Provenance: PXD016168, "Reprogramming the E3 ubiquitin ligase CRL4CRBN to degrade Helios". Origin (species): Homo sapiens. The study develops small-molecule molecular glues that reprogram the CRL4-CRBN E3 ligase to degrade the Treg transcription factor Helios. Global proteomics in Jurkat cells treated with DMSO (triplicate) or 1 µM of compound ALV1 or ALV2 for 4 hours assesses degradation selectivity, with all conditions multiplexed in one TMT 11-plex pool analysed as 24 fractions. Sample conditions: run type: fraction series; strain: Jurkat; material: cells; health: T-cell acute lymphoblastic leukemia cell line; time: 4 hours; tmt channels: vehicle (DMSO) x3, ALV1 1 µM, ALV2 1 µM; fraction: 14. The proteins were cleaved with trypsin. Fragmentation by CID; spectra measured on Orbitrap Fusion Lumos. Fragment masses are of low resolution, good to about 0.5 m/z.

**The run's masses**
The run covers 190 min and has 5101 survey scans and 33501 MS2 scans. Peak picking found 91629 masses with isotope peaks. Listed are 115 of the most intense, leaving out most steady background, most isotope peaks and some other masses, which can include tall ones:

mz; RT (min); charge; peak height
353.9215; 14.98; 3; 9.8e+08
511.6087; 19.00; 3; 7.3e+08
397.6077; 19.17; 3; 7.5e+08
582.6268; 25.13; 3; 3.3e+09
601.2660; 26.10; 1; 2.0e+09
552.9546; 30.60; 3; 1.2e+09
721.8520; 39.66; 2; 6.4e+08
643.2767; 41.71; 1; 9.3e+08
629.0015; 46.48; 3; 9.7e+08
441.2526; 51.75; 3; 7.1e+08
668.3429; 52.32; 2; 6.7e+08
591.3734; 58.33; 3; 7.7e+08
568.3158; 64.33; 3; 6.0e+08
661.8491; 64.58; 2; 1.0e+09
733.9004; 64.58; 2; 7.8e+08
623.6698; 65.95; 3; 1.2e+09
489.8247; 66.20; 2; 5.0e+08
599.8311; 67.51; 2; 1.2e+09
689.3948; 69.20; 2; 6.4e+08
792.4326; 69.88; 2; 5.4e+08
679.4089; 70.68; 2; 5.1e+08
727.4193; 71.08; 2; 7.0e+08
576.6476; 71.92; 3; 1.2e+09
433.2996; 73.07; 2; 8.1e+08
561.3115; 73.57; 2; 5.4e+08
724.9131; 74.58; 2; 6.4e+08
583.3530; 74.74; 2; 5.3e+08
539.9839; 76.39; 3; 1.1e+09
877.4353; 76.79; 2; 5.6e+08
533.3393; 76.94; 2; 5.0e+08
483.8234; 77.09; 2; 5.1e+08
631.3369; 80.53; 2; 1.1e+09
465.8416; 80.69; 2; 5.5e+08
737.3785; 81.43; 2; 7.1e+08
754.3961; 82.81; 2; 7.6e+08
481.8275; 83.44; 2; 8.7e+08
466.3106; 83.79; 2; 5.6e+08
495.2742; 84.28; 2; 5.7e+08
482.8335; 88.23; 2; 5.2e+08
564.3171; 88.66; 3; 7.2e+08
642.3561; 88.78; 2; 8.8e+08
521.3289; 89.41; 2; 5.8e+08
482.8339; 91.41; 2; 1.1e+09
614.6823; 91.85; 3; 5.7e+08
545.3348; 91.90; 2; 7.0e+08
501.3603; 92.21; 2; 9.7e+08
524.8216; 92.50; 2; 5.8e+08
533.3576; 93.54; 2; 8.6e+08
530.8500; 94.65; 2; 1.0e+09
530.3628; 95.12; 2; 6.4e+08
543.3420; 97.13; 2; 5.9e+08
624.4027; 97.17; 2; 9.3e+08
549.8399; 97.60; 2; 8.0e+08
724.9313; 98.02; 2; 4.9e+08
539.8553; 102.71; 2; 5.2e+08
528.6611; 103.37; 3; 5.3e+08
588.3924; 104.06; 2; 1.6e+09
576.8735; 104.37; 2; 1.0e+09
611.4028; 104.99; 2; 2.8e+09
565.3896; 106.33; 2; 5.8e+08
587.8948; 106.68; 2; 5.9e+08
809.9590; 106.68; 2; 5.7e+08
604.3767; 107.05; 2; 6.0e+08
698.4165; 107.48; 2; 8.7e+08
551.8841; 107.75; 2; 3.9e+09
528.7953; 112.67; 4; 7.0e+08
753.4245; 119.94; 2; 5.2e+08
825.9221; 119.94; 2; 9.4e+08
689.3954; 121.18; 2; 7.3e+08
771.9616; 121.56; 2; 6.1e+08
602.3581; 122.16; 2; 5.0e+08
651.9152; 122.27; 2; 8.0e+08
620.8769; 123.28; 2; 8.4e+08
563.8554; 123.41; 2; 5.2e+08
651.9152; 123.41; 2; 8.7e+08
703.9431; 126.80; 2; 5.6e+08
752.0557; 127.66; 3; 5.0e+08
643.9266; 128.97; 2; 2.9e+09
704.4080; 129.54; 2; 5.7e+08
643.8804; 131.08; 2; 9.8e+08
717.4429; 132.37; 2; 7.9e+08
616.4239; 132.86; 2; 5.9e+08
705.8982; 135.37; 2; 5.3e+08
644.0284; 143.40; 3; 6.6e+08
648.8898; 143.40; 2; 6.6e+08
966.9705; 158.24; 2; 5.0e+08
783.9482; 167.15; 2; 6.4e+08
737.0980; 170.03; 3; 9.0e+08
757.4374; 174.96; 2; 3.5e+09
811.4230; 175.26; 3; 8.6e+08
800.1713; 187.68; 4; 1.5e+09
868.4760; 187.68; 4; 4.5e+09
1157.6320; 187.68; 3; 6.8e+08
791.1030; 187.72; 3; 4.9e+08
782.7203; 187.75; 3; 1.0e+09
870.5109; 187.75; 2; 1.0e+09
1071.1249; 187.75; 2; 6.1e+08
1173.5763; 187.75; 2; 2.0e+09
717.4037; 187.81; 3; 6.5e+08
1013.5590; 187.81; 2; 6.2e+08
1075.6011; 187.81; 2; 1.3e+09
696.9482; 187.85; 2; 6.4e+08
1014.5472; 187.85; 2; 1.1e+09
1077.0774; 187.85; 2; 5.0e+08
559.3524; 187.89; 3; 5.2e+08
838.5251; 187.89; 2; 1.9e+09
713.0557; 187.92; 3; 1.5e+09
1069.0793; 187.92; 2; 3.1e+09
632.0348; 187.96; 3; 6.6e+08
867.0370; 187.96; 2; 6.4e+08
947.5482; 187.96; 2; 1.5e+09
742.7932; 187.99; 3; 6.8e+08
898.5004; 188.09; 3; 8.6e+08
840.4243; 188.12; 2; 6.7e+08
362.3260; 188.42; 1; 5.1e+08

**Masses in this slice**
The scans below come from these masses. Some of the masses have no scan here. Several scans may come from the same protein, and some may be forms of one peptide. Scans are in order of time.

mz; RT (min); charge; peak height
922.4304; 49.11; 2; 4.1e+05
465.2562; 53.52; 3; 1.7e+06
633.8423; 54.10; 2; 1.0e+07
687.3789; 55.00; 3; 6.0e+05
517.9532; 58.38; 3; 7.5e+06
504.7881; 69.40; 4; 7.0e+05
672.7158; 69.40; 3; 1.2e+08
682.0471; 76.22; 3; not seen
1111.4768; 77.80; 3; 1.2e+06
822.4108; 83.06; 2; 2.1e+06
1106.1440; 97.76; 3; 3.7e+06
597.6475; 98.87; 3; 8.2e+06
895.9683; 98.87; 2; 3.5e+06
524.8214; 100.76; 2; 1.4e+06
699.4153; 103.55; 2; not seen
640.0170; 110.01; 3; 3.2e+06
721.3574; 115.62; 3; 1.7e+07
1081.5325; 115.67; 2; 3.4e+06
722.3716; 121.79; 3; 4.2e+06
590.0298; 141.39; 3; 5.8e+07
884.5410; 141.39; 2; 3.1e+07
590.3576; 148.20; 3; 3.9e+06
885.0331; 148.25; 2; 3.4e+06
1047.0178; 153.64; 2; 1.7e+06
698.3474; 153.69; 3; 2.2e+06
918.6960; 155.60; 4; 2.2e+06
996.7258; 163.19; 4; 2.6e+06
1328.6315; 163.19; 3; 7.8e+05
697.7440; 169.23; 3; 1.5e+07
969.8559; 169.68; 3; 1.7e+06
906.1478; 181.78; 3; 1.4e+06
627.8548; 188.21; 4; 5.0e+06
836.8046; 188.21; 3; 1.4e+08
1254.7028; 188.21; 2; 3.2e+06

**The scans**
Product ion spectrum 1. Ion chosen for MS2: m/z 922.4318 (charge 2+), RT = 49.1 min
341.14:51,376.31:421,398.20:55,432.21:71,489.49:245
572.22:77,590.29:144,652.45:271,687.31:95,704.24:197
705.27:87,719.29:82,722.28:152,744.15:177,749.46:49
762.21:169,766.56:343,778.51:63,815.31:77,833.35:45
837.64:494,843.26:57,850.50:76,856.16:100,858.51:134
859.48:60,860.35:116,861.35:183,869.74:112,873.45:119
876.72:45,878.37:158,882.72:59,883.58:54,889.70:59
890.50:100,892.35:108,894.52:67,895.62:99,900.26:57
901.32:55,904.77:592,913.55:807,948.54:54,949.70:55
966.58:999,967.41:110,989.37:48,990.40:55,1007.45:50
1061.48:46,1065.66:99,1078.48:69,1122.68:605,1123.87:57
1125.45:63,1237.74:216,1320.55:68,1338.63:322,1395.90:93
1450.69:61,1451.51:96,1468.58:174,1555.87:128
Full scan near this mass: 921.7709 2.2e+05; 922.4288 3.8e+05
Sequence: QC(+57.02)C(+57.02)GTDGVEANYIK(+229.16), probability 0.99
Interpreted peaks:
376.31 → y1
432.21 → b3-NH3
489.49 → y2
590.29 → b5-NH3
652.45 → y3
704.24 → b6-H2O
722.28 → b6
749.46 → y4-NH3
762.21 → b7-NH3
766.56 → y4
778.51 → y12++
837.64 → y5
858.51 → y13++
860.35 → b8-H2O
861.35 → b8-NH3
878.37 → b8
913.55 → prec-H2O++
948.54 → y6-H2O
949.70 → y6-NH3
966.58 → y6
967.41 → y6 iso1
989.37 → b9-H2O
990.40 → b9-NH3
1007.45 → b9
1061.48 → b10-NH3
1065.66 → y7
1078.48 → b10
1122.68 → y8
1123.87 → y8 iso1
1237.74 → y9
1338.63 → y10
1395.90 → y11
1450.69 → b13-H2O
1468.58 → b13
1555.87 → y12

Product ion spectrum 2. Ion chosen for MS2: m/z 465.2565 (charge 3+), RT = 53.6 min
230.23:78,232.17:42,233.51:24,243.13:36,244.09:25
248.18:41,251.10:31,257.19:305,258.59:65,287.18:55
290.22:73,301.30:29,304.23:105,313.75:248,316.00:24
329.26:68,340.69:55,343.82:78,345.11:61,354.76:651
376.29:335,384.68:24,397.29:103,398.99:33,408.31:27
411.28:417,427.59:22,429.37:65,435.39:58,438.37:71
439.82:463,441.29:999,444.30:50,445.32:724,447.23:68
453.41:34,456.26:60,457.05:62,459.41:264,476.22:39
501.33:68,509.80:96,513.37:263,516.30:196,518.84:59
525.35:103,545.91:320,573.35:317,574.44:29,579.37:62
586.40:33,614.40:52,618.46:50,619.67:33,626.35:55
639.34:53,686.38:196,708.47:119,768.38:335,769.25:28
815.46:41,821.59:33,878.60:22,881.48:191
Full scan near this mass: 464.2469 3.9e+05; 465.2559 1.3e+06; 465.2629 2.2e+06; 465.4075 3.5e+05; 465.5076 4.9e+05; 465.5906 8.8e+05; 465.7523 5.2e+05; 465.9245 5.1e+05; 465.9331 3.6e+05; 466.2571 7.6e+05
Sequence: (+229.16)-N(+0.98)MYELHK(+229.16), probability 0.99
Interpreted peaks:
257.19 → y2++
313.75 → y3++
376.29 → y1
441.29 → b5++
476.22 → b2
509.80 → b6++
513.37 → y2
516.30 → y6-H2O++
525.35 → y6++
626.35 → y3
639.34 → b3
768.38 → b4
769.25 → b4 iso1
881.48 → b5

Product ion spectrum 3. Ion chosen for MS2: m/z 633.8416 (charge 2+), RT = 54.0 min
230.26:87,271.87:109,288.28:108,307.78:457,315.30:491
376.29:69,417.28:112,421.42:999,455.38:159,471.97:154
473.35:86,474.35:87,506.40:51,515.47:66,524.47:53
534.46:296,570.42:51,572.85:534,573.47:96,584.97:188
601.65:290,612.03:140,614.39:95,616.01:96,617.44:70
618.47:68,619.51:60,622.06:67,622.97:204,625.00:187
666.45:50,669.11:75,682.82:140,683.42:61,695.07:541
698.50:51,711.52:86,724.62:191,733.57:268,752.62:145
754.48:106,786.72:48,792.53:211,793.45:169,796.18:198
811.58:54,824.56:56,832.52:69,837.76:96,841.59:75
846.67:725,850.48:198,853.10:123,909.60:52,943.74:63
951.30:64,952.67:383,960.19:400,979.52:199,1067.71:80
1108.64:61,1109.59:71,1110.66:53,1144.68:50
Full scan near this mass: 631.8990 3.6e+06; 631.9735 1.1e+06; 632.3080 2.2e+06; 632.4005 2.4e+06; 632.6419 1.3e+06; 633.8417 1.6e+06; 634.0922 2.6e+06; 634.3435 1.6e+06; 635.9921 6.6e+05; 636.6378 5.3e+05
Sequence: (+229.16)-ELTC(+57.02)VM(+15.99)LR, probability 0.90
Interpreted peaks:
288.28 → y2
417.28 → y3-H2O
534.46 → y4
573.47 → b3
625.00 → prec-H2O++
733.57 → b4
832.52 → b5
979.52 → b6

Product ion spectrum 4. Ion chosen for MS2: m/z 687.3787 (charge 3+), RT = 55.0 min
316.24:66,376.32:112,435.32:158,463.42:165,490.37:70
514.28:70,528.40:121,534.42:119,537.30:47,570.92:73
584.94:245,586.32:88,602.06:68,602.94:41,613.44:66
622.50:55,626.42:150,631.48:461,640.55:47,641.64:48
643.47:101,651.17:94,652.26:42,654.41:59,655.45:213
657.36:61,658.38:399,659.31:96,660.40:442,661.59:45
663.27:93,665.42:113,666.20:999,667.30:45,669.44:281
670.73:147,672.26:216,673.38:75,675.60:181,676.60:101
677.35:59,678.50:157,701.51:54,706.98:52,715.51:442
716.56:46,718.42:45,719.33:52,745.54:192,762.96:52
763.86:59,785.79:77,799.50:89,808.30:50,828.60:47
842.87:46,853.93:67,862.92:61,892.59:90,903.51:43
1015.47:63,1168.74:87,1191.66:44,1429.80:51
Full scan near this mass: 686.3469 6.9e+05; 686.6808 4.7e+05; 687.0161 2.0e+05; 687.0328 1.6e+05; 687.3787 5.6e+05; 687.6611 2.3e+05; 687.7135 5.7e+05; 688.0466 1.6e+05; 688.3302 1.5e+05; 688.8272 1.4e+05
Sequence: (+229.16)-RPISADS(+27.99)AIM(+15.99)NPASK(+229.16), probability 0.85
Interpreted peaks:
316.24 → y4++
376.32 → y1
435.32 → b6++
463.42 → y2
528.40 → b8++
534.42 → y3
584.94 → b9++
613.44 → y4-H2O
631.48 → y4
655.45 → a4
658.38 → b10++
665.42 → b4-H2O
715.51 → b11++
745.54 → y5
799.50 → b13++
892.59 → y6
1168.74 → b9
1191.66 → y9
1429.80 → b11

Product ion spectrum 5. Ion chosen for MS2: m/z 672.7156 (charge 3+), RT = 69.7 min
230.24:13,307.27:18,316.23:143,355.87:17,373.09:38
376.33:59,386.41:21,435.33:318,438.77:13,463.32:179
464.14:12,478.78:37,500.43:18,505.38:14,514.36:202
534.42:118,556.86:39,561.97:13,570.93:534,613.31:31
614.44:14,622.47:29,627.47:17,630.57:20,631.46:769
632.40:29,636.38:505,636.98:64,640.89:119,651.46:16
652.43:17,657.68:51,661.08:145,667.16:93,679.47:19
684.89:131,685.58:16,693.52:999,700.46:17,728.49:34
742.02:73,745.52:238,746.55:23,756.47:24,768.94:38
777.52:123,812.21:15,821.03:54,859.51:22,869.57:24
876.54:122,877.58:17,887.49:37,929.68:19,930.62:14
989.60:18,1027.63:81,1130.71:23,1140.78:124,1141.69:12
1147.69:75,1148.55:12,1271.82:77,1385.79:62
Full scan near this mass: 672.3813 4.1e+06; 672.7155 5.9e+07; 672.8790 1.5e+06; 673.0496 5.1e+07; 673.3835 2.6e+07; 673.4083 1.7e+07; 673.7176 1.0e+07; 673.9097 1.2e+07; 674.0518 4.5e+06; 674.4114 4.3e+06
Compared with scan 4, this peptide measures about 43.99 Da lighter. Recurring here: scan 4's b6++, y1, y2, y3, y4, y4++ and y5. Shifted by that mass, divided by the ion's charge: scan 4's b10++ to 636.38, b11 to 1385.79, b11++ to 693.52, b13++ to 777.52, y9 to 1147.69.
Sequence: (+229.16)-RPISADSAIMNPASK(+229.16), probability 0.99
Interpreted peaks:
316.23 → y4++
376.33 → y1
386.41 → b1
435.33 → b6++
463.32 → y2
464.14 → y2 iso1
478.78 → b7++
514.36 → b8++
534.42 → y3
570.93 → b9++
631.46 → y4
632.40 → y4 iso1
636.38 → b10++
693.52 → b11++
728.49 → y5-NH3
742.02 → b12++
745.52 → y5
746.55 → y5 iso1
777.52 → b13++
821.03 → b14++
859.51 → y6-NH3
869.57 → b6
876.54 → y6
877.58 → y6 iso1
989.60 → y7
1027.63 → b8
1130.71 → y9-NH3
1140.78 → b9
1141.69 → b9 iso1
1147.69 → y9
1148.55 → y9 iso1
1271.82 → b10
1385.79 → b11

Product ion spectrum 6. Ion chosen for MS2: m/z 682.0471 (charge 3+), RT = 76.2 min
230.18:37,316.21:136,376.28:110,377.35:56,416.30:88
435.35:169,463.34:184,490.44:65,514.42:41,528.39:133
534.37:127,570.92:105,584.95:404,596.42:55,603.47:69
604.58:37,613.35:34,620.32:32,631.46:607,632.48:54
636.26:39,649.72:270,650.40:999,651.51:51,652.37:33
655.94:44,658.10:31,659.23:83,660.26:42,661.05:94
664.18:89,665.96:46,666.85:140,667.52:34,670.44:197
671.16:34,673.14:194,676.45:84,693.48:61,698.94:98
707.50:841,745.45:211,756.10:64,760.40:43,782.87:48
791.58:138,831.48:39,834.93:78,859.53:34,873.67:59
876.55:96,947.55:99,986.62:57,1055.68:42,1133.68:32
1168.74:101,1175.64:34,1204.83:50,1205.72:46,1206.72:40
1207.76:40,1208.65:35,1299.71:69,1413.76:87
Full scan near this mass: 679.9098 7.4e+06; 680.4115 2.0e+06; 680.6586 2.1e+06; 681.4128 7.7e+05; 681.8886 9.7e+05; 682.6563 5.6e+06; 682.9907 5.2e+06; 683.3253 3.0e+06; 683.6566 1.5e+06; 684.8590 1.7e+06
Sequence: unknown

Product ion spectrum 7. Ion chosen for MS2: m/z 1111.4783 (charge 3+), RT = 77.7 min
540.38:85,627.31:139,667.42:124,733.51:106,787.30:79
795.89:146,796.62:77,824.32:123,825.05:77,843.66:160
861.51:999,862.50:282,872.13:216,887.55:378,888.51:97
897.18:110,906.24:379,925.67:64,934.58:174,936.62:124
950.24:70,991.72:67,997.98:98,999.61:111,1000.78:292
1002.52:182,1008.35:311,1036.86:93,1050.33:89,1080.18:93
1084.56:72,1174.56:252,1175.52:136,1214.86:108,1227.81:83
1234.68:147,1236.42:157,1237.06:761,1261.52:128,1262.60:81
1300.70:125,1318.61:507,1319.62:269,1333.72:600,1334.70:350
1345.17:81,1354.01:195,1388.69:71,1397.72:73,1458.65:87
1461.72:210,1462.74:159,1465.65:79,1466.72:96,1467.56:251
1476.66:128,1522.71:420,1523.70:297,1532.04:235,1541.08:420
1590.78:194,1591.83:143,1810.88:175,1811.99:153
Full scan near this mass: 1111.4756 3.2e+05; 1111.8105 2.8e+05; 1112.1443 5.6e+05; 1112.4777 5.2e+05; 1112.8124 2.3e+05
Sequence: (+229.16)-QGSGSSQPM(+15.99)EVQEGYGFGSGDDPYSSAEPH, probability 0.99
Interpreted peaks:
540.38 → y5
627.31 → y6
733.51 → b6 or y14++
843.66 → y16++
861.51 → b7
862.50 → b7 iso1
872.13 → y17++
887.55 → y8
888.51 → y8 iso1
897.18 → b15-H2O++
906.24 → b15++
925.67 → b16-H2O++
934.58 → b16++
936.62 → y18++
991.72 → y19-H2O++
1000.78 → y19++
1002.52 → y9
1008.35 → b17++
1036.86 → b18++
1050.33 → y20++
1080.18 → b19++
1174.56 → y11
1175.52 → y11 iso1
1227.81 → y23-H2O++
1234.68 → b10
1236.42 → y23++
1261.52 → y12
1262.60 → y12 iso1
1300.70 → y24++
1318.61 → y13
1319.62 → y13 iso1
1333.72 → b11
1334.70 → b11 iso1
1354.01 → b24++
1461.72 → b12
1462.74 → b12 iso1
1465.65 → y14
1522.71 → y15
1523.70 → y15 iso1
1541.08 → b28++
1590.78 → b13
1591.83 → b13 iso1
1810.88 → b15
1811.99 → b15 iso1

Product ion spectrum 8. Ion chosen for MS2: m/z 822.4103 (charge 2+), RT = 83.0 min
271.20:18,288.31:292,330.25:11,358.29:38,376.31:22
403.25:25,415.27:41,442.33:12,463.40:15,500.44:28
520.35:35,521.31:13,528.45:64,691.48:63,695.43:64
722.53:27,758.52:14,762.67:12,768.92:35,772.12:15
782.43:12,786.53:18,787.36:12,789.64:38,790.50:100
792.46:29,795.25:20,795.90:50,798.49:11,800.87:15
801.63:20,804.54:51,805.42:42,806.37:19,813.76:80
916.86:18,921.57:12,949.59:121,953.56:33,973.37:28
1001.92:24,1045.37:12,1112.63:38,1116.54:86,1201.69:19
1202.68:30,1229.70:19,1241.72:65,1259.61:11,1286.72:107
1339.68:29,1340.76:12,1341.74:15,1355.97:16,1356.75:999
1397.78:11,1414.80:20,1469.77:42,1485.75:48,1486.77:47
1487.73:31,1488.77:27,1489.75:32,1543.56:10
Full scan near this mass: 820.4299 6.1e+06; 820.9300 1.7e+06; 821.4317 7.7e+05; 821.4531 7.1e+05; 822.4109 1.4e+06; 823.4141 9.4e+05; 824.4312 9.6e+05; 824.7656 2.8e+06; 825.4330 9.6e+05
Sequence: (+229.16)-QGIYEEYEDIR, probability 0.99
Interpreted peaks:
288.31 → y2
358.29 → b1
403.25 → y3
415.27 → b2
500.44 → a3
528.45 → b3
691.48 → b4
695.43 → y5
792.46 → a5
949.59 → b6
953.56 → y7
1112.63 → b7
1116.54 → y8
1241.72 → b8
1286.72 → y10
1339.68 → b9-NH3
1340.76 → b9-NH3 iso1
1356.75 → b9
1469.77 → b10

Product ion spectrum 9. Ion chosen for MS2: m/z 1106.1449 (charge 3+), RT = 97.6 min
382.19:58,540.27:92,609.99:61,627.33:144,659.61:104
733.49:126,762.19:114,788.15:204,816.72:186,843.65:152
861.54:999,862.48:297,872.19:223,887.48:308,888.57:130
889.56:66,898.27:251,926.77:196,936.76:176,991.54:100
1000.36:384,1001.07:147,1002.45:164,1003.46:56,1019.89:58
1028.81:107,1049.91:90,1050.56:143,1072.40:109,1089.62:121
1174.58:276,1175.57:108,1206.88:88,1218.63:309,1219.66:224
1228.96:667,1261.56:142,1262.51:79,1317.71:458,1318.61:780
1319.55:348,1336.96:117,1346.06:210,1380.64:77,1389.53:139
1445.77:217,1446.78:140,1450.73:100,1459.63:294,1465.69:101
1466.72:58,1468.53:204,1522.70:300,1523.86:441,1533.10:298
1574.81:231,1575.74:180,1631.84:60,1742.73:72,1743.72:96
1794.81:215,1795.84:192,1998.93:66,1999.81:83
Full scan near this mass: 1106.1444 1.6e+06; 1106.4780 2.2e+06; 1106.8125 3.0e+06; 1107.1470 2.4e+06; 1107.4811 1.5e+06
Relative to scan 7, this peptide measures about 16.00 Da lighter. Shared peaks include that scan's y12, y13, y14, y15, y16++, y17++, y18++ and y20++. Moved by the same mass: scan 7's b10 to 1218.63, b11 to 1317.71, b12 to 1445.77, b13 to 1574.81, b15 to 1794.81.
Sequence: (+229.16)-QGSGSSQPMEVQEGYGFGSGDDPYSSAEPH, probability 0.98
Interpreted peaks:
382.19 → y3
540.27 → y5
609.99 → b10++
627.33 → y6
659.61 → b11++ or y13++
733.49 → b6
762.19 → y15++
788.15 → b13++
843.65 → y16++
861.54 → b7
862.48 → b7 iso1
872.19 → y17++
887.48 → y8
888.57 → y8 iso1
898.27 → b15++
926.77 → b16++
936.76 → y18++
1000.36 → b17++ or y19++
1002.45 → y9
1003.46 → y9 iso1
1028.81 → b18++
1049.91 → y20++
1072.40 → b19++
1089.62 → b9
1174.58 → y11
1175.57 → y11 iso1
1206.88 → b22-H2O++
1218.63 → b10
1219.66 → b10 iso1
1228.96 → y23++
1261.56 → y12
1262.51 → y12 iso1
1317.71 → b11
1318.61 → y13
1319.55 → y13 iso1
1346.06 → b24++
1389.53 → b25++
1445.77 → b12
1446.78 → b12 iso1
1465.69 → y14
1466.72 → y14 iso1
1468.53 → b27++
1522.70 → y15
1523.86 → b28-H2O++
1533.10 → b28++
1574.81 → b13
1575.74 → b13 iso1
1631.84 → b14
1742.73 → y17
1743.72 → y17 iso1
1794.81 → b15
1795.84 → b15 iso1
1998.93 → b17

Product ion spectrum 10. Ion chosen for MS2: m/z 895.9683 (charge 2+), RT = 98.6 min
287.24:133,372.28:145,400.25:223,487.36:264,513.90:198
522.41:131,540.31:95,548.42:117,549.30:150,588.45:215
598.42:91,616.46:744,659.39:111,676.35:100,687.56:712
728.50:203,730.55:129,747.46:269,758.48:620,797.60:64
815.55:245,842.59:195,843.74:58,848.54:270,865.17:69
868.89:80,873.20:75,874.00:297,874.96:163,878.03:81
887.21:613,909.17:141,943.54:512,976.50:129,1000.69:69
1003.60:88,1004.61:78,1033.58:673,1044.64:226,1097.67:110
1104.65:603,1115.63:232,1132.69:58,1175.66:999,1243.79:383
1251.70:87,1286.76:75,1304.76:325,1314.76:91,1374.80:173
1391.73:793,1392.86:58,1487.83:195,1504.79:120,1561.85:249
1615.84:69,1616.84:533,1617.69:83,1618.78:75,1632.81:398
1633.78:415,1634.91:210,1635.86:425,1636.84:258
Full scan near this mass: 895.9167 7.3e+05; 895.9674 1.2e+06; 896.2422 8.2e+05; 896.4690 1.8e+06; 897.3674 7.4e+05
Sequence: (+229.16)-GLSEAAGQTAQMLER, probability 0.99
Interpreted peaks:
287.24 → b1
372.28 → a2
400.25 → b2 or y3-NH3
487.36 → b3
548.42 → y4
588.45 → a4 or y11++
598.42 → b4-H2O
616.46 → b4
659.39 → y5-NH3 or a5
676.35 → y5
687.56 → b5
730.55 → a6
747.46 → y6
758.48 → b6
797.60 → b7-H2O
815.55 → b7
848.54 → y7
887.21 → prec-H2O++
943.54 → b8
976.50 → y8
1033.58 → y9
1044.64 → b9
1097.67 → b10-H2O
1104.65 → y10
1115.63 → b10
1175.66 → y11
1243.79 → b11
1286.76 → y12-H2O
1304.76 → y12
1374.80 → b12
1391.73 → y13
1392.86 → y13 iso1
1487.83 → b13
1504.79 → y14
1616.84 → b14
1617.69 → b14 iso1

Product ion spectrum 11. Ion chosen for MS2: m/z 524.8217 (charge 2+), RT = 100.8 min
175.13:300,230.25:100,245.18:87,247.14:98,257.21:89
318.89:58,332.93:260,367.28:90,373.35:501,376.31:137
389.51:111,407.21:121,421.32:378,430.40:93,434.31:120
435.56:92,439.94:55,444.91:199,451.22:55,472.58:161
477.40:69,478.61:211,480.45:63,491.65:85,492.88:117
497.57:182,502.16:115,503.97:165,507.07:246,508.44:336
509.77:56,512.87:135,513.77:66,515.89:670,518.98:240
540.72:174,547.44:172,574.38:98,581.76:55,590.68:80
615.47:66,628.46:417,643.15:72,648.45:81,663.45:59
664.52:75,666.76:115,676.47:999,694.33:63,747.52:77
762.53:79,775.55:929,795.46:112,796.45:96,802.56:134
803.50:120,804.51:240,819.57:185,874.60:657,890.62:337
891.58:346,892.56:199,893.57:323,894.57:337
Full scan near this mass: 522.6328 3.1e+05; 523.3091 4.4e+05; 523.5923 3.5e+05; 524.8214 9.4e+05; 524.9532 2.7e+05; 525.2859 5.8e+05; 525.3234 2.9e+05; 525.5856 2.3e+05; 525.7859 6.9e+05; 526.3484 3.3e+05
Sequence: (+229.16)-GFLEVVR, probability 0.99
Interpreted peaks:
175.13 → y1
257.21 → y2-NH3
373.35 → y3
434.31 → b2
515.89 → prec-H2O++
547.44 → b3
615.47 → y5
648.45 → a4
676.47 → b4
747.52 → a5
762.53 → y6
775.55 → b5
874.60 → b6

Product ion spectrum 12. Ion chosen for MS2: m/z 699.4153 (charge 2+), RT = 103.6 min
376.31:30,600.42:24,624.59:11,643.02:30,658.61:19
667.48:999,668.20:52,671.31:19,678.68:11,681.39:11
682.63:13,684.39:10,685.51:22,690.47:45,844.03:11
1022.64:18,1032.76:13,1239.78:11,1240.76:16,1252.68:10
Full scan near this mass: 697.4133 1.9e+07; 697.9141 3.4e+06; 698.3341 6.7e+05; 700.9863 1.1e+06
Sequence: (+229.16)-SFGQM(+15.99)LLK(+229.16), probability 0.60
Interpreted peaks:
376.31 → y1
690.47 → prec-H2O++
1022.64 → b7

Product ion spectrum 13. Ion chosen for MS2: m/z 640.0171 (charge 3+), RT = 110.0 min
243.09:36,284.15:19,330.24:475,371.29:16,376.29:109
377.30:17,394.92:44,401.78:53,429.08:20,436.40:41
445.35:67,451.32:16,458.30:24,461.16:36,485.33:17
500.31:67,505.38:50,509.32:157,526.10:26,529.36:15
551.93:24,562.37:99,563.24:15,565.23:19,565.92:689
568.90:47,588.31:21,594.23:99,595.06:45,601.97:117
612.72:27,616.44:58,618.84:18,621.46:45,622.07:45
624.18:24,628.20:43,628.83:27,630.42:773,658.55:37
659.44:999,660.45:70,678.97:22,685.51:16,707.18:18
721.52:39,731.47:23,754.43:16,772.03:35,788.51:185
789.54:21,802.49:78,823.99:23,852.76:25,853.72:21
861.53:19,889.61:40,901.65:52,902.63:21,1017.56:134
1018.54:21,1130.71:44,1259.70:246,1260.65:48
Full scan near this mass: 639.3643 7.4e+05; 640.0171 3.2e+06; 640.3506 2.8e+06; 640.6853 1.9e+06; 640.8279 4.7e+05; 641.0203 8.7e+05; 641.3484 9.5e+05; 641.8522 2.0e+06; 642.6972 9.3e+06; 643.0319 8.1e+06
Sequence: (+229.16)-AALMDASQLEPGEK(+229.16), probability 0.99
Interpreted peaks:
330.24 → y4++
376.29 → y1
377.30 → y1 iso1
394.92 → y5++
436.40 → b7-H2O++
445.35 → b7++
485.33 → b3
500.31 → b8-H2O++
505.38 → y2
509.32 → b8++
562.37 → y3
563.24 → y3 iso1
565.92 → b9++
594.23 → y9++
616.44 → b4
621.46 → b10-H2O++
630.42 → b10++
659.44 → y4
660.45 → y4 iso1
678.97 → b11++
731.47 → b5
772.03 → b13++
788.51 → y5
789.54 → y5 iso1
802.49 → b6
889.61 → b7
901.65 → y6
902.63 → y6 iso1
1017.56 → b8
1018.54 → b8 iso1
1130.71 → b9
1259.70 → b10
1260.65 → b10 iso1

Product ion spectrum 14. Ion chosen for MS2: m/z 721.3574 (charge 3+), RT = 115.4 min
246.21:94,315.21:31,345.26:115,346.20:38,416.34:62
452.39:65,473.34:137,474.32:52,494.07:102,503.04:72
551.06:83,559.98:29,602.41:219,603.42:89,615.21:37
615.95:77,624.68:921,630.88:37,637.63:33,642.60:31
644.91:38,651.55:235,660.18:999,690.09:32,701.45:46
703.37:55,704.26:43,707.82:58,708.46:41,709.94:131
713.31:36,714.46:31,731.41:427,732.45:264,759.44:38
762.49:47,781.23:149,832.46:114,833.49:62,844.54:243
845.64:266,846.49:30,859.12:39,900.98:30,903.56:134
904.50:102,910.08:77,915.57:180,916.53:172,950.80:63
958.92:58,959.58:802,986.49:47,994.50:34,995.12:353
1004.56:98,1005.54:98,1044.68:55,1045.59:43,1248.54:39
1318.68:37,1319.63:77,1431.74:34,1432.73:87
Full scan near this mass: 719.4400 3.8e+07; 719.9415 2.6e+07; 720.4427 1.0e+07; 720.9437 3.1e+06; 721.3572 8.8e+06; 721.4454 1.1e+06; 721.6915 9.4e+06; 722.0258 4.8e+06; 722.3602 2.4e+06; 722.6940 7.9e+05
Sequence: (+229.16)-ATDWEATNEAIEEQVAR, probability 0.99
Interpreted peaks:
246.21 → y2
345.26 → y3
473.34 → y4
474.32 → y4 iso1
551.06 → b8-H2O++
559.98 → b8++
602.41 → y5
603.42 → y5 iso1
624.68 → b9++
660.18 → b10++
703.37 → b4
731.41 → y6
732.45 → y6 iso1
781.23 → b12++
832.46 → b5
833.49 → b5 iso1
844.54 → y7
845.64 → b13++
903.56 → b6
915.57 → y8
958.92 → b15++
986.49 → b7-H2O
994.50 → b16++
1004.56 → b7
1044.68 → y9
1045.59 → y9 iso1
1318.68 → b10
1431.74 → b11

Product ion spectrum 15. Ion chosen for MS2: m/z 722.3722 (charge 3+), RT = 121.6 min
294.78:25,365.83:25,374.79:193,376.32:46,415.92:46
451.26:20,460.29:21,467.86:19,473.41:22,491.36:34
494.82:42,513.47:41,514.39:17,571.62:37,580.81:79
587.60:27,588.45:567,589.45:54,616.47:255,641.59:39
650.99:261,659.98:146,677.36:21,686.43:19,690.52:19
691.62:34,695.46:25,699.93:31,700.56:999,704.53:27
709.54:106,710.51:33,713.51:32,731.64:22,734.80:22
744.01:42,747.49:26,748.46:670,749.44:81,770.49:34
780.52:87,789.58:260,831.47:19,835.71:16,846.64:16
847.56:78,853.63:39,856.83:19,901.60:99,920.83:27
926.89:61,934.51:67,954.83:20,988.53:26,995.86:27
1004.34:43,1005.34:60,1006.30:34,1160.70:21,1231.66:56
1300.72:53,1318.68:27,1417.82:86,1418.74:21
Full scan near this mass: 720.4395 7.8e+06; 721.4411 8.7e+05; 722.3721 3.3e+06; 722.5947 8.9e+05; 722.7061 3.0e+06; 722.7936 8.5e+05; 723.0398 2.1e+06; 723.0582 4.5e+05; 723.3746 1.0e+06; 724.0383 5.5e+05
Sequence: (+229.16)-GLIQEMSGDASVC(+57.02)PDK(+229.16), probability 0.99
Interpreted peaks:
294.78 → y3++
374.79 → y4++
376.32 → y1
473.41 → y2-H2O
491.36 → y2
513.47 → b3
514.39 → b3 iso1
588.45 → y3
616.47 → b10++
641.59 → b4
650.99 → b11-H2O++
659.98 → b11++
700.56 → b12-H2O++
709.54 → b12++
748.46 → y4
749.44 → y4 iso1
770.49 → b5
780.52 → b13-H2O++
789.58 → b13++
847.56 → y5
901.60 → b6
934.51 → y6
1160.70 → b9
1231.66 → b10
1300.72 → b11-H2O
1318.68 → b11
1417.82 → b12
1418.74 → b12 iso1

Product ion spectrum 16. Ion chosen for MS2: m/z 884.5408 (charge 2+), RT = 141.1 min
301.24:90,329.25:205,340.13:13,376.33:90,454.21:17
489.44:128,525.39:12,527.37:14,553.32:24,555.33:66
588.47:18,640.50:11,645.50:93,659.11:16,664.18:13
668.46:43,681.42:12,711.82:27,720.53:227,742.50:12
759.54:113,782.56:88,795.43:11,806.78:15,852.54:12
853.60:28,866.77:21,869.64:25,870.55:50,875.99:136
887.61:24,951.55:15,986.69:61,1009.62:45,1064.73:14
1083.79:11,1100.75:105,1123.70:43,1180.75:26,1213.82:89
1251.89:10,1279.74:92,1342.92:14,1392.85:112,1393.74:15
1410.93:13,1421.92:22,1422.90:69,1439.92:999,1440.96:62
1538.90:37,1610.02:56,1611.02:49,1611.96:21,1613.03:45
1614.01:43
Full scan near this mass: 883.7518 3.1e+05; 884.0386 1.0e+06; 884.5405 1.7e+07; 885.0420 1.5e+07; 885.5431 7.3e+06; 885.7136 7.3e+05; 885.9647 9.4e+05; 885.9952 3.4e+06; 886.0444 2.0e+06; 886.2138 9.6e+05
Sequence: (+229.16)-VPELNVQNGVLK(+229.16), probability 0.99
Interpreted peaks:
301.24 → a1
329.25 → b1
376.33 → y1
489.44 → y2
527.37 → a3
555.33 → b3
588.47 → y3
645.50 → y4
668.46 → b4
720.53 → y11++
759.54 → y5
782.56 → b5
853.60 → a6
869.64 → y6-H2O
870.55 → y6-NH3
887.61 → y6
986.69 → y7
1009.62 → b7
1100.75 → y8
1123.70 → b8
1180.75 → b9
1213.82 → y9
1279.74 → b10
1392.85 → b11
1393.74 → b11 iso1
1421.92 → y11-H2O
1422.90 → y11-NH3
1439.92 → y11
1440.96 → y11 iso1

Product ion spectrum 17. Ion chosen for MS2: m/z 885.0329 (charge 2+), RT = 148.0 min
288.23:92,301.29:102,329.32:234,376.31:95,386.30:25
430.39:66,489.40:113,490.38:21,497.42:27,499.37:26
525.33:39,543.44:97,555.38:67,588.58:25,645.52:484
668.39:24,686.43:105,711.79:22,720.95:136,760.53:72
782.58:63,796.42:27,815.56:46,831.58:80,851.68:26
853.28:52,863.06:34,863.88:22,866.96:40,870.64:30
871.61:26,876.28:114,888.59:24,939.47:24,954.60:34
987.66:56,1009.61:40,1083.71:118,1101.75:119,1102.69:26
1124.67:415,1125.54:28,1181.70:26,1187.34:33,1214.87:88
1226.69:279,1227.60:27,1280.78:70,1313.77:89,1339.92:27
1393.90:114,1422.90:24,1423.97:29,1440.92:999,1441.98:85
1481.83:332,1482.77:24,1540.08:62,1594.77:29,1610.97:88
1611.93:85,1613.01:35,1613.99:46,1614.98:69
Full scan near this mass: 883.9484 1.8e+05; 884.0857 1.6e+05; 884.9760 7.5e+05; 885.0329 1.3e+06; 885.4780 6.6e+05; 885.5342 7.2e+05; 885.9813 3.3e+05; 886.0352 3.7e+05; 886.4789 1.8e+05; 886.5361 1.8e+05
Against scan 16, the neutral mass is about 0.98 Da heavier. The peaks in common include scan 16's b4, b5, b7, y1, y2, y3, y4 and y11++.
Sequence: (+229.16)-VPELNVQN(+0.98)GVLK(+229.16), probability 0.99
Interpreted peaks:
301.29 → a1
329.32 → b1
376.31 → y1
489.40 → y2
490.38 → y2 iso1
555.38 → b3
588.58 → y3
645.52 → y4
668.39 → b4
720.95 → y11++
760.53 → y5
782.58 → b5
870.64 → y6-H2O
876.28 → prec-H2O++
888.59 → y6
987.66 → y7
1009.61 → b7
1083.71 → y8-H2O
1101.75 → y8
1102.69 → y8 iso1
1124.67 → b8
1125.54 → b8 iso1
1181.70 → b9
1214.87 → y9
1280.78 → b10
1393.90 → b11
1422.90 → y11-H2O
1440.92 → y11
1441.98 → y11 iso1

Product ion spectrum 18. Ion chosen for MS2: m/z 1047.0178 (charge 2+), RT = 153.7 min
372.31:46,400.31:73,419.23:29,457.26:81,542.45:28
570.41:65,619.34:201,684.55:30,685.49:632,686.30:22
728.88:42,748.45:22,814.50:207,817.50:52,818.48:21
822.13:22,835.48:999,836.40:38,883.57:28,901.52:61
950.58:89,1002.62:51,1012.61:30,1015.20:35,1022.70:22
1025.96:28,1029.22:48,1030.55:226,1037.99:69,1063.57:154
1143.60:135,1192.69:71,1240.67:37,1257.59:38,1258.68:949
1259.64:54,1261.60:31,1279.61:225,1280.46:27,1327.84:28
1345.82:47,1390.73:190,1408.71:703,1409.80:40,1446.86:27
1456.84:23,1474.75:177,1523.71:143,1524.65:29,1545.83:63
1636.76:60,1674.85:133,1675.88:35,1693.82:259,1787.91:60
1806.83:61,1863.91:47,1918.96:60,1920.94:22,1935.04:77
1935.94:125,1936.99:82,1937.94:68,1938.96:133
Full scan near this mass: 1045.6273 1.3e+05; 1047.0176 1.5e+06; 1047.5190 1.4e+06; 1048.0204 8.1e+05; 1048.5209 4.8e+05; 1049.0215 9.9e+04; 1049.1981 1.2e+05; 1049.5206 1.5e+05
Sequence: (+229.16)-GIGLDESELDSEAELMR, probability 0.99
Interpreted peaks:
372.31 → a2
400.31 → b2
419.23 → y3
457.26 → b3
542.45 → a4
570.41 → b4
619.34 → y5
685.49 → b5
686.30 → b5 iso1
748.45 → y6
814.50 → b6
817.50 → y7-H2O
835.48 → y7
836.40 → y7 iso1
883.57 → b7-H2O
901.52 → b7
950.58 → y8
1002.62 → a8
1012.61 → b8-H2O
1030.55 → b8
1037.99 → prec-H2O++
1063.57 → y9
1143.60 → b9
1192.69 → y10
1240.67 → b10-H2O
1258.68 → b10
1259.64 → b10 iso1
1261.60 → y11-H2O
1279.61 → y11
1280.46 → y11 iso1
1327.84 → b11-H2O
1345.82 → b11
1390.73 → y12-H2O
1408.71 → y12
1409.80 → y12 iso1
1446.86 → a12
1456.84 → b12-H2O
1474.75 → b12
1523.71 → y13
1524.65 → y13 iso1
1545.83 → b13
1636.76 → y14
1674.85 → b14
1693.82 → y15
1787.91 → b15
1806.83 → y16
1918.96 → b16

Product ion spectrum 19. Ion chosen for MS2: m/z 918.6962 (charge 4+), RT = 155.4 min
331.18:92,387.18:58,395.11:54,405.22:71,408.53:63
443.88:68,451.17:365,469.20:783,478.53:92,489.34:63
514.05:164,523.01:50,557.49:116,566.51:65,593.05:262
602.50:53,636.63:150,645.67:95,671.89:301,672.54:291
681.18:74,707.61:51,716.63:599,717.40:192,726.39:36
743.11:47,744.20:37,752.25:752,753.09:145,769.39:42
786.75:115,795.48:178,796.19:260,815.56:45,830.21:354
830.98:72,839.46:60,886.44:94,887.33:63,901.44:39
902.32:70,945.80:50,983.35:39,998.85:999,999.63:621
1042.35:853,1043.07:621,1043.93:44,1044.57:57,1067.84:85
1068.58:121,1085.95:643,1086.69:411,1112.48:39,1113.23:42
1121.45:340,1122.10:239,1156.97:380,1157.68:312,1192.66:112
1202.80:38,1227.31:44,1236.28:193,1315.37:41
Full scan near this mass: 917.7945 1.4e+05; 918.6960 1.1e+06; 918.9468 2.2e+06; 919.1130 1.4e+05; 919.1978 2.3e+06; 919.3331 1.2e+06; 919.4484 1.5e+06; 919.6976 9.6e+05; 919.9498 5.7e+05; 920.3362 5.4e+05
Sequence: (+229.16)-STAPSAAASASASAAASSPAGGGAEALELLEHC(+57.02)GVC(+57.02)R, probability 0.90
Interpreted peaks:
489.34 → b3
726.39 → b6-H2O
795.48 → b17++ or y24+++
815.56 → b7
830.21 → b18-H2O++
886.44 → b8
887.33 → b8 iso1
998.85 → y19++
1042.35 → y20++
1044.57 → b10
1085.95 → y21++ or y35+++
1121.45 → y22++
1156.97 → y23++
1202.80 → b12

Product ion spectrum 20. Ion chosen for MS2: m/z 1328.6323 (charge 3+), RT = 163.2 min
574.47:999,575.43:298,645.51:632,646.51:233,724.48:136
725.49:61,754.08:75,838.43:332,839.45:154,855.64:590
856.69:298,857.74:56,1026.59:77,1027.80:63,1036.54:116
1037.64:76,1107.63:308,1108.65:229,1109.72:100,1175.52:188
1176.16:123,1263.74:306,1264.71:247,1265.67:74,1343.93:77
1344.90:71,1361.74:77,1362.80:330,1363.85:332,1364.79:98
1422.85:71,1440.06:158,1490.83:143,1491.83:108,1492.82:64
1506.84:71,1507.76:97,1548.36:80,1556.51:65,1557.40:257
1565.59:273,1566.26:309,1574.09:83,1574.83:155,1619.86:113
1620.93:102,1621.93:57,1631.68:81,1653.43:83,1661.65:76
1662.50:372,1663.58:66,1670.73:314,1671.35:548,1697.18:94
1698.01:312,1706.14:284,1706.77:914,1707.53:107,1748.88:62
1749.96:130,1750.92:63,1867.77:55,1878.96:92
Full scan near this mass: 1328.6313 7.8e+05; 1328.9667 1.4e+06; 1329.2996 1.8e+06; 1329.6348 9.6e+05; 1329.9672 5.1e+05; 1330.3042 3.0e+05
Sequence: (+229.16)-YMAENPTAGVVQEEEEDNLEYDSDGNPIAPTK(+229.16), probability 0.90
Interpreted peaks:
574.47 → y3
575.43 → y3 iso1
645.51 → y4
646.51 → y4 iso1
724.48 → b4
725.49 → b4 iso1
754.08 → y12++
838.43 → b5
839.45 → b5 iso1
855.64 → y6
856.69 → y6 iso1
1026.59 → y8
1036.54 → b7
1037.64 → b7 iso1
1107.63 → b8
1108.65 → b8 iso1
1175.52 → b19++
1263.74 → b10
1264.71 → b10 iso1
1343.93 → y11
1344.90 → y11 iso1
1362.80 → b11
1363.85 → b11 iso1
1490.83 → b12
1491.83 → b12 iso1
1506.84 → y12
1565.59 → b26++ or y27-NH3++
1574.09 → y27++
1619.86 → b13
1620.93 → b13 iso1
1670.73 → b28++
1706.14 → b29++

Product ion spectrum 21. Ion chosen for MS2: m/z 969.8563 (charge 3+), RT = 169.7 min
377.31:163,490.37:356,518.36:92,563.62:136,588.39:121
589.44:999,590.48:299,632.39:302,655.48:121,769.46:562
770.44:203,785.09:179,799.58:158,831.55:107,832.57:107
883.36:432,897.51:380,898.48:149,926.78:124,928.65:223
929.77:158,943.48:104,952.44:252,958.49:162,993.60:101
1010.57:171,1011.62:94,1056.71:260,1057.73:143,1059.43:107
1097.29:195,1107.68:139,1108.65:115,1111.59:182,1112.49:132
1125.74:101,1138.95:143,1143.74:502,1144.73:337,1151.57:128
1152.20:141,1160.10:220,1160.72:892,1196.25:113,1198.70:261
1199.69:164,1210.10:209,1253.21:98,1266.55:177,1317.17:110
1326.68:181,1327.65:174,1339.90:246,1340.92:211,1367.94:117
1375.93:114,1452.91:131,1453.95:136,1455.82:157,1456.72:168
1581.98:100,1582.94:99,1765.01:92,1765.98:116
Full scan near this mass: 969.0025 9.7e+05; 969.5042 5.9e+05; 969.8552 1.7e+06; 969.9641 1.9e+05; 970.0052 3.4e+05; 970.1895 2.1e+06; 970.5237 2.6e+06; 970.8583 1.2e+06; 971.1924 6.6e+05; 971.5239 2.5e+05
Sequence: (+229.16)-FLVPLEQSPVLEQSTLQHNNQTR, probability 0.99
Interpreted peaks:
377.31 → b1
490.37 → b2
518.36 → y4
589.44 → b3
590.48 → b3 iso1
632.39 → y5
769.46 → y6
770.44 → y6 iso1
785.09 → y13++
799.58 → b5
883.36 → y15++
897.51 → y7
898.48 → y7 iso1
926.78 → y16++
928.65 → b6
929.77 → b6 iso1
993.60 → y8-NH3
1010.57 → y8
1011.62 → y8 iso1
1056.71 → b7
1057.73 → b7 iso1
1111.59 → y9
1112.49 → y9 iso1
1125.74 → b8-H2O
1138.95 → b18++
1143.74 → b8
1144.73 → b8 iso1
1160.10 → y20++
1198.70 → y10
1199.69 → y10 iso1
1210.10 → y21++
1266.55 → y22++
1317.17 → b21++
1326.68 → y11
1327.65 → y11 iso1
1339.90 → b10
1340.92 → b10 iso1
1452.91 → b11
1453.95 → b11 iso1
1455.82 → y12
1456.72 → y12 iso1
1581.98 → b12
1582.94 → b12 iso1
1765.01 → y15
1765.98 → y15 iso1

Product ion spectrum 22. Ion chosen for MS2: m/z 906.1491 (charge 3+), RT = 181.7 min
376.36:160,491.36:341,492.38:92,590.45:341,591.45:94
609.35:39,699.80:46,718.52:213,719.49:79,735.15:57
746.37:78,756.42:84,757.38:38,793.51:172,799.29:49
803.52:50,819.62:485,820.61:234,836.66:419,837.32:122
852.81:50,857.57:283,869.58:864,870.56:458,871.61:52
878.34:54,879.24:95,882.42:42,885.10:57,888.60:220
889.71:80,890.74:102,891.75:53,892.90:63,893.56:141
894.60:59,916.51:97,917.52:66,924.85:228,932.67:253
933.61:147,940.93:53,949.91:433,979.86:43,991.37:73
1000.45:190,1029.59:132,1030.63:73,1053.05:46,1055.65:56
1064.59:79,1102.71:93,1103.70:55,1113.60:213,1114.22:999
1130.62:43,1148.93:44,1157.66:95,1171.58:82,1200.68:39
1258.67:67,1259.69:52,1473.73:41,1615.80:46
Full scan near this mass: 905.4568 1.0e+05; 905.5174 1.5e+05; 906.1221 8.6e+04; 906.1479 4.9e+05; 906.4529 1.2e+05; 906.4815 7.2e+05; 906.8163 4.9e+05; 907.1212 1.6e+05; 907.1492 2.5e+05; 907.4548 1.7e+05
Sequence: (+229.16)-YSEFLPSM(+15.99)QSAQGLITQVDK(+229.16), probability 0.99
Interpreted peaks:
376.36 → y1
491.36 → y2
492.38 → y2 iso1
590.45 → y3
591.45 → y3 iso1
609.35 → b3
718.52 → y4
719.49 → y4 iso1
735.15 → b11-H2O++
756.42 → b4
757.38 → b4 iso1
819.62 → y5
820.61 → y5 iso1
836.66 → b13++
869.58 → b5
870.56 → b5 iso1
924.85 → y15++
932.67 → y6
933.61 → y6 iso1
949.91 → b15++
1000.45 → b16++
1102.71 → y8
1103.70 → y8 iso1
1113.60 → b18++
1171.58 → b19++
1200.68 → b8

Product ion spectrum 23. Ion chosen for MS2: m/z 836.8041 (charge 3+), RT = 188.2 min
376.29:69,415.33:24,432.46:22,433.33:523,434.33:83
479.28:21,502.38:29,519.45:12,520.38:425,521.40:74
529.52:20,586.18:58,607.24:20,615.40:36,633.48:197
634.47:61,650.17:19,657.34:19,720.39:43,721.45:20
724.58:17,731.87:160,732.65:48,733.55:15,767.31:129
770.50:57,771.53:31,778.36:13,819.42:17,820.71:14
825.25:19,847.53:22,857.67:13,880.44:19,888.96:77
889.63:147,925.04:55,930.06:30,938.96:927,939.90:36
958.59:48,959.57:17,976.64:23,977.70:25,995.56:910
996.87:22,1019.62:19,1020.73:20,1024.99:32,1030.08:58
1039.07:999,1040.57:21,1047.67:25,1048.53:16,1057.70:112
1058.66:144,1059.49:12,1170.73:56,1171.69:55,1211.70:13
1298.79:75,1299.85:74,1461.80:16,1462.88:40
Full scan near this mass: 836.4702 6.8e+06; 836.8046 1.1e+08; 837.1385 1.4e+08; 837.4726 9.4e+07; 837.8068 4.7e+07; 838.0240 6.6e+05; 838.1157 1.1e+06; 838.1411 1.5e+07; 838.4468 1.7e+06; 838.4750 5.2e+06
Sequence: (+229.16)-IQDALSTVLQYAEDVLSGK(+229.16), probability 0.99
Interpreted peaks:
376.29 → y1
415.33 → y2-H2O
433.33 → y2
434.33 → y2 iso1
502.38 → y3-H2O
520.38 → y3
521.40 → y3 iso1
615.40 → y4-H2O
633.48 → y4
634.47 → y4 iso1
731.87 → b11++
767.31 → b12++ or y12-H2O++
770.50 → b5
771.53 → b5 iso1
847.53 → y6
888.96 → b14++
938.96 → b15++
976.64 → y7
1040.57 → b8-NH3
1047.67 → y8
1048.53 → y8 iso1
1057.70 → b8
1170.73 → b9
1298.79 → b10
1299.85 → b10 iso1

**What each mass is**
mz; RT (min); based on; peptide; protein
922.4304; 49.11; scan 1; QC(+57.02)C(+57.02)GTDGVEANYIK(+229.16); SF3B1
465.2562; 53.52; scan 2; (+229.16)-N(+0.98)MYELHK(+229.16); EIF3F
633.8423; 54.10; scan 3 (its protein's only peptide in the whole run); (+229.16)-ELTC(+57.02)VM(+15.99)LR; WDFY4 (rests on one peptide)
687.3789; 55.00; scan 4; (+229.16)-RPISADS(+27.99)AIM(+15.99)NPASK(+229.16); CLTC
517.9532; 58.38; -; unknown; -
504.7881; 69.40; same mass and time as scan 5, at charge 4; (+229.16)-RPISADSAIMNPASK(+229.16); CLTC
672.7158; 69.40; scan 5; (+229.16)-RPISADSAIMNPASK(+229.16); CLTC
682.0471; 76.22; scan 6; unknown; -
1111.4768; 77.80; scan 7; (+229.16)-QGSGSSQPM(+15.99)EVQEGYGFGSGDDPYSSAEPH; TRIM28
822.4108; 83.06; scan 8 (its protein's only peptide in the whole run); (+229.16)-QGIYEEYEDIR; PTPN9 (rests on one peptide)
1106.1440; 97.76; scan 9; (+229.16)-QGSGSSQPMEVQEGYGFGSGDDPYSSAEPH; TRIM28
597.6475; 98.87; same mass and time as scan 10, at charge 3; (+229.16)-GLSEAAGQTAQMLER; KIF4A
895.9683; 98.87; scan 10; (+229.16)-GLSEAAGQTAQMLER; KIF4A
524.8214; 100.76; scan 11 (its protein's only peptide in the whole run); (+229.16)-GFLEVVR; MIB2 (rests on one peptide)
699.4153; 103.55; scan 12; (+229.16)-SFGQM(+15.99)LLK(+229.16) (uncertain); ZW10, if the peptide is right
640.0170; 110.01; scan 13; (+229.16)-AALMDASQLEPGEK(+229.16); HPS3
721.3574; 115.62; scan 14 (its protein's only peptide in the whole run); (+229.16)-ATDWEATNEAIEEQVAR; OTUD5 (rests on one peptide)
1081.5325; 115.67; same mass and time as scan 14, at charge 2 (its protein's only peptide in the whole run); (+229.16)-ATDWEATNEAIEEQVAR; OTUD5 (rests on one peptide)
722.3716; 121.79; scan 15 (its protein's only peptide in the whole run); (+229.16)-GLIQEMSGDASVC(+57.02)PDK(+229.16); SEMA4D (rests on one peptide)
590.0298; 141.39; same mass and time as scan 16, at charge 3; (+229.16)-VPELNVQNGVLK(+229.16); SF3B1
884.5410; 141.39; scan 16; (+229.16)-VPELNVQNGVLK(+229.16); SF3B1
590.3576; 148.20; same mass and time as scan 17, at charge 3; (+229.16)-VPELNVQN(+0.98)GVLK(+229.16); SF3B1
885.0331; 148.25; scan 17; (+229.16)-VPELNVQN(+0.98)GVLK(+229.16); SF3B1
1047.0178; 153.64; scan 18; (+229.16)-GIGLDESELDSEAELMR; TGS1
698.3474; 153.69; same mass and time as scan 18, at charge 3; (+229.16)-GIGLDESELDSEAELMR; TGS1
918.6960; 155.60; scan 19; (+229.16)-STAPSAAASASASAAASSPAGGGAEALELLEHC(+57.02)GVC(+57.02)R; TRIM28
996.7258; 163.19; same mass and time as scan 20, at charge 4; (+229.16)-YMAENPTAGVVQEEEEDNLEYDSDGNPIAPTK(+229.16); DDX42
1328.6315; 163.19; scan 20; (+229.16)-YMAENPTAGVVQEEEEDNLEYDSDGNPIAPTK(+229.16); DDX42
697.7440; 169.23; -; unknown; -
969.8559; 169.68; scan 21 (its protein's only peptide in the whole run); (+229.16)-FLVPLEQSPVLEQSTLQHNNQTR; APEX2 (rests on one peptide)
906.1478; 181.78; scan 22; (+229.16)-YSEFLPSM(+15.99)QSAQGLITQVDK(+229.16); ZW10
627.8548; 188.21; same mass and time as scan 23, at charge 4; (+229.16)-IQDALSTVLQYAEDVLSGK(+229.16); EIF3F
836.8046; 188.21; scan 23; (+229.16)-IQDALSTVLQYAEDVLSGK(+229.16); EIF3F
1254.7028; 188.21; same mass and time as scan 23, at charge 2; (+229.16)-IQDALSTVLQYAEDVLSGK(+229.16); EIF3F

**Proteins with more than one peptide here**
- Scans 1, 16 and 17: 2 peptides of Splicing factor 3B subunit 1 (SF3B1, O75533). These scans cover residues 794-807 and 1138-1149 of its 1304 residues.
- Scans 2 and 23: 2 peptides of Eukaryotic translation initiation factor 3 subunit F (EIF3F, O00303). These scans cover residues 155-161 and 279-297 of its 357 residues.
- Scans 7, 9 and 19: 2 peptides of Transcription intermediary factor 1-beta (TRIM28, Q13263). These scans cover residues 33-69 and 435-464 of its 835 residues.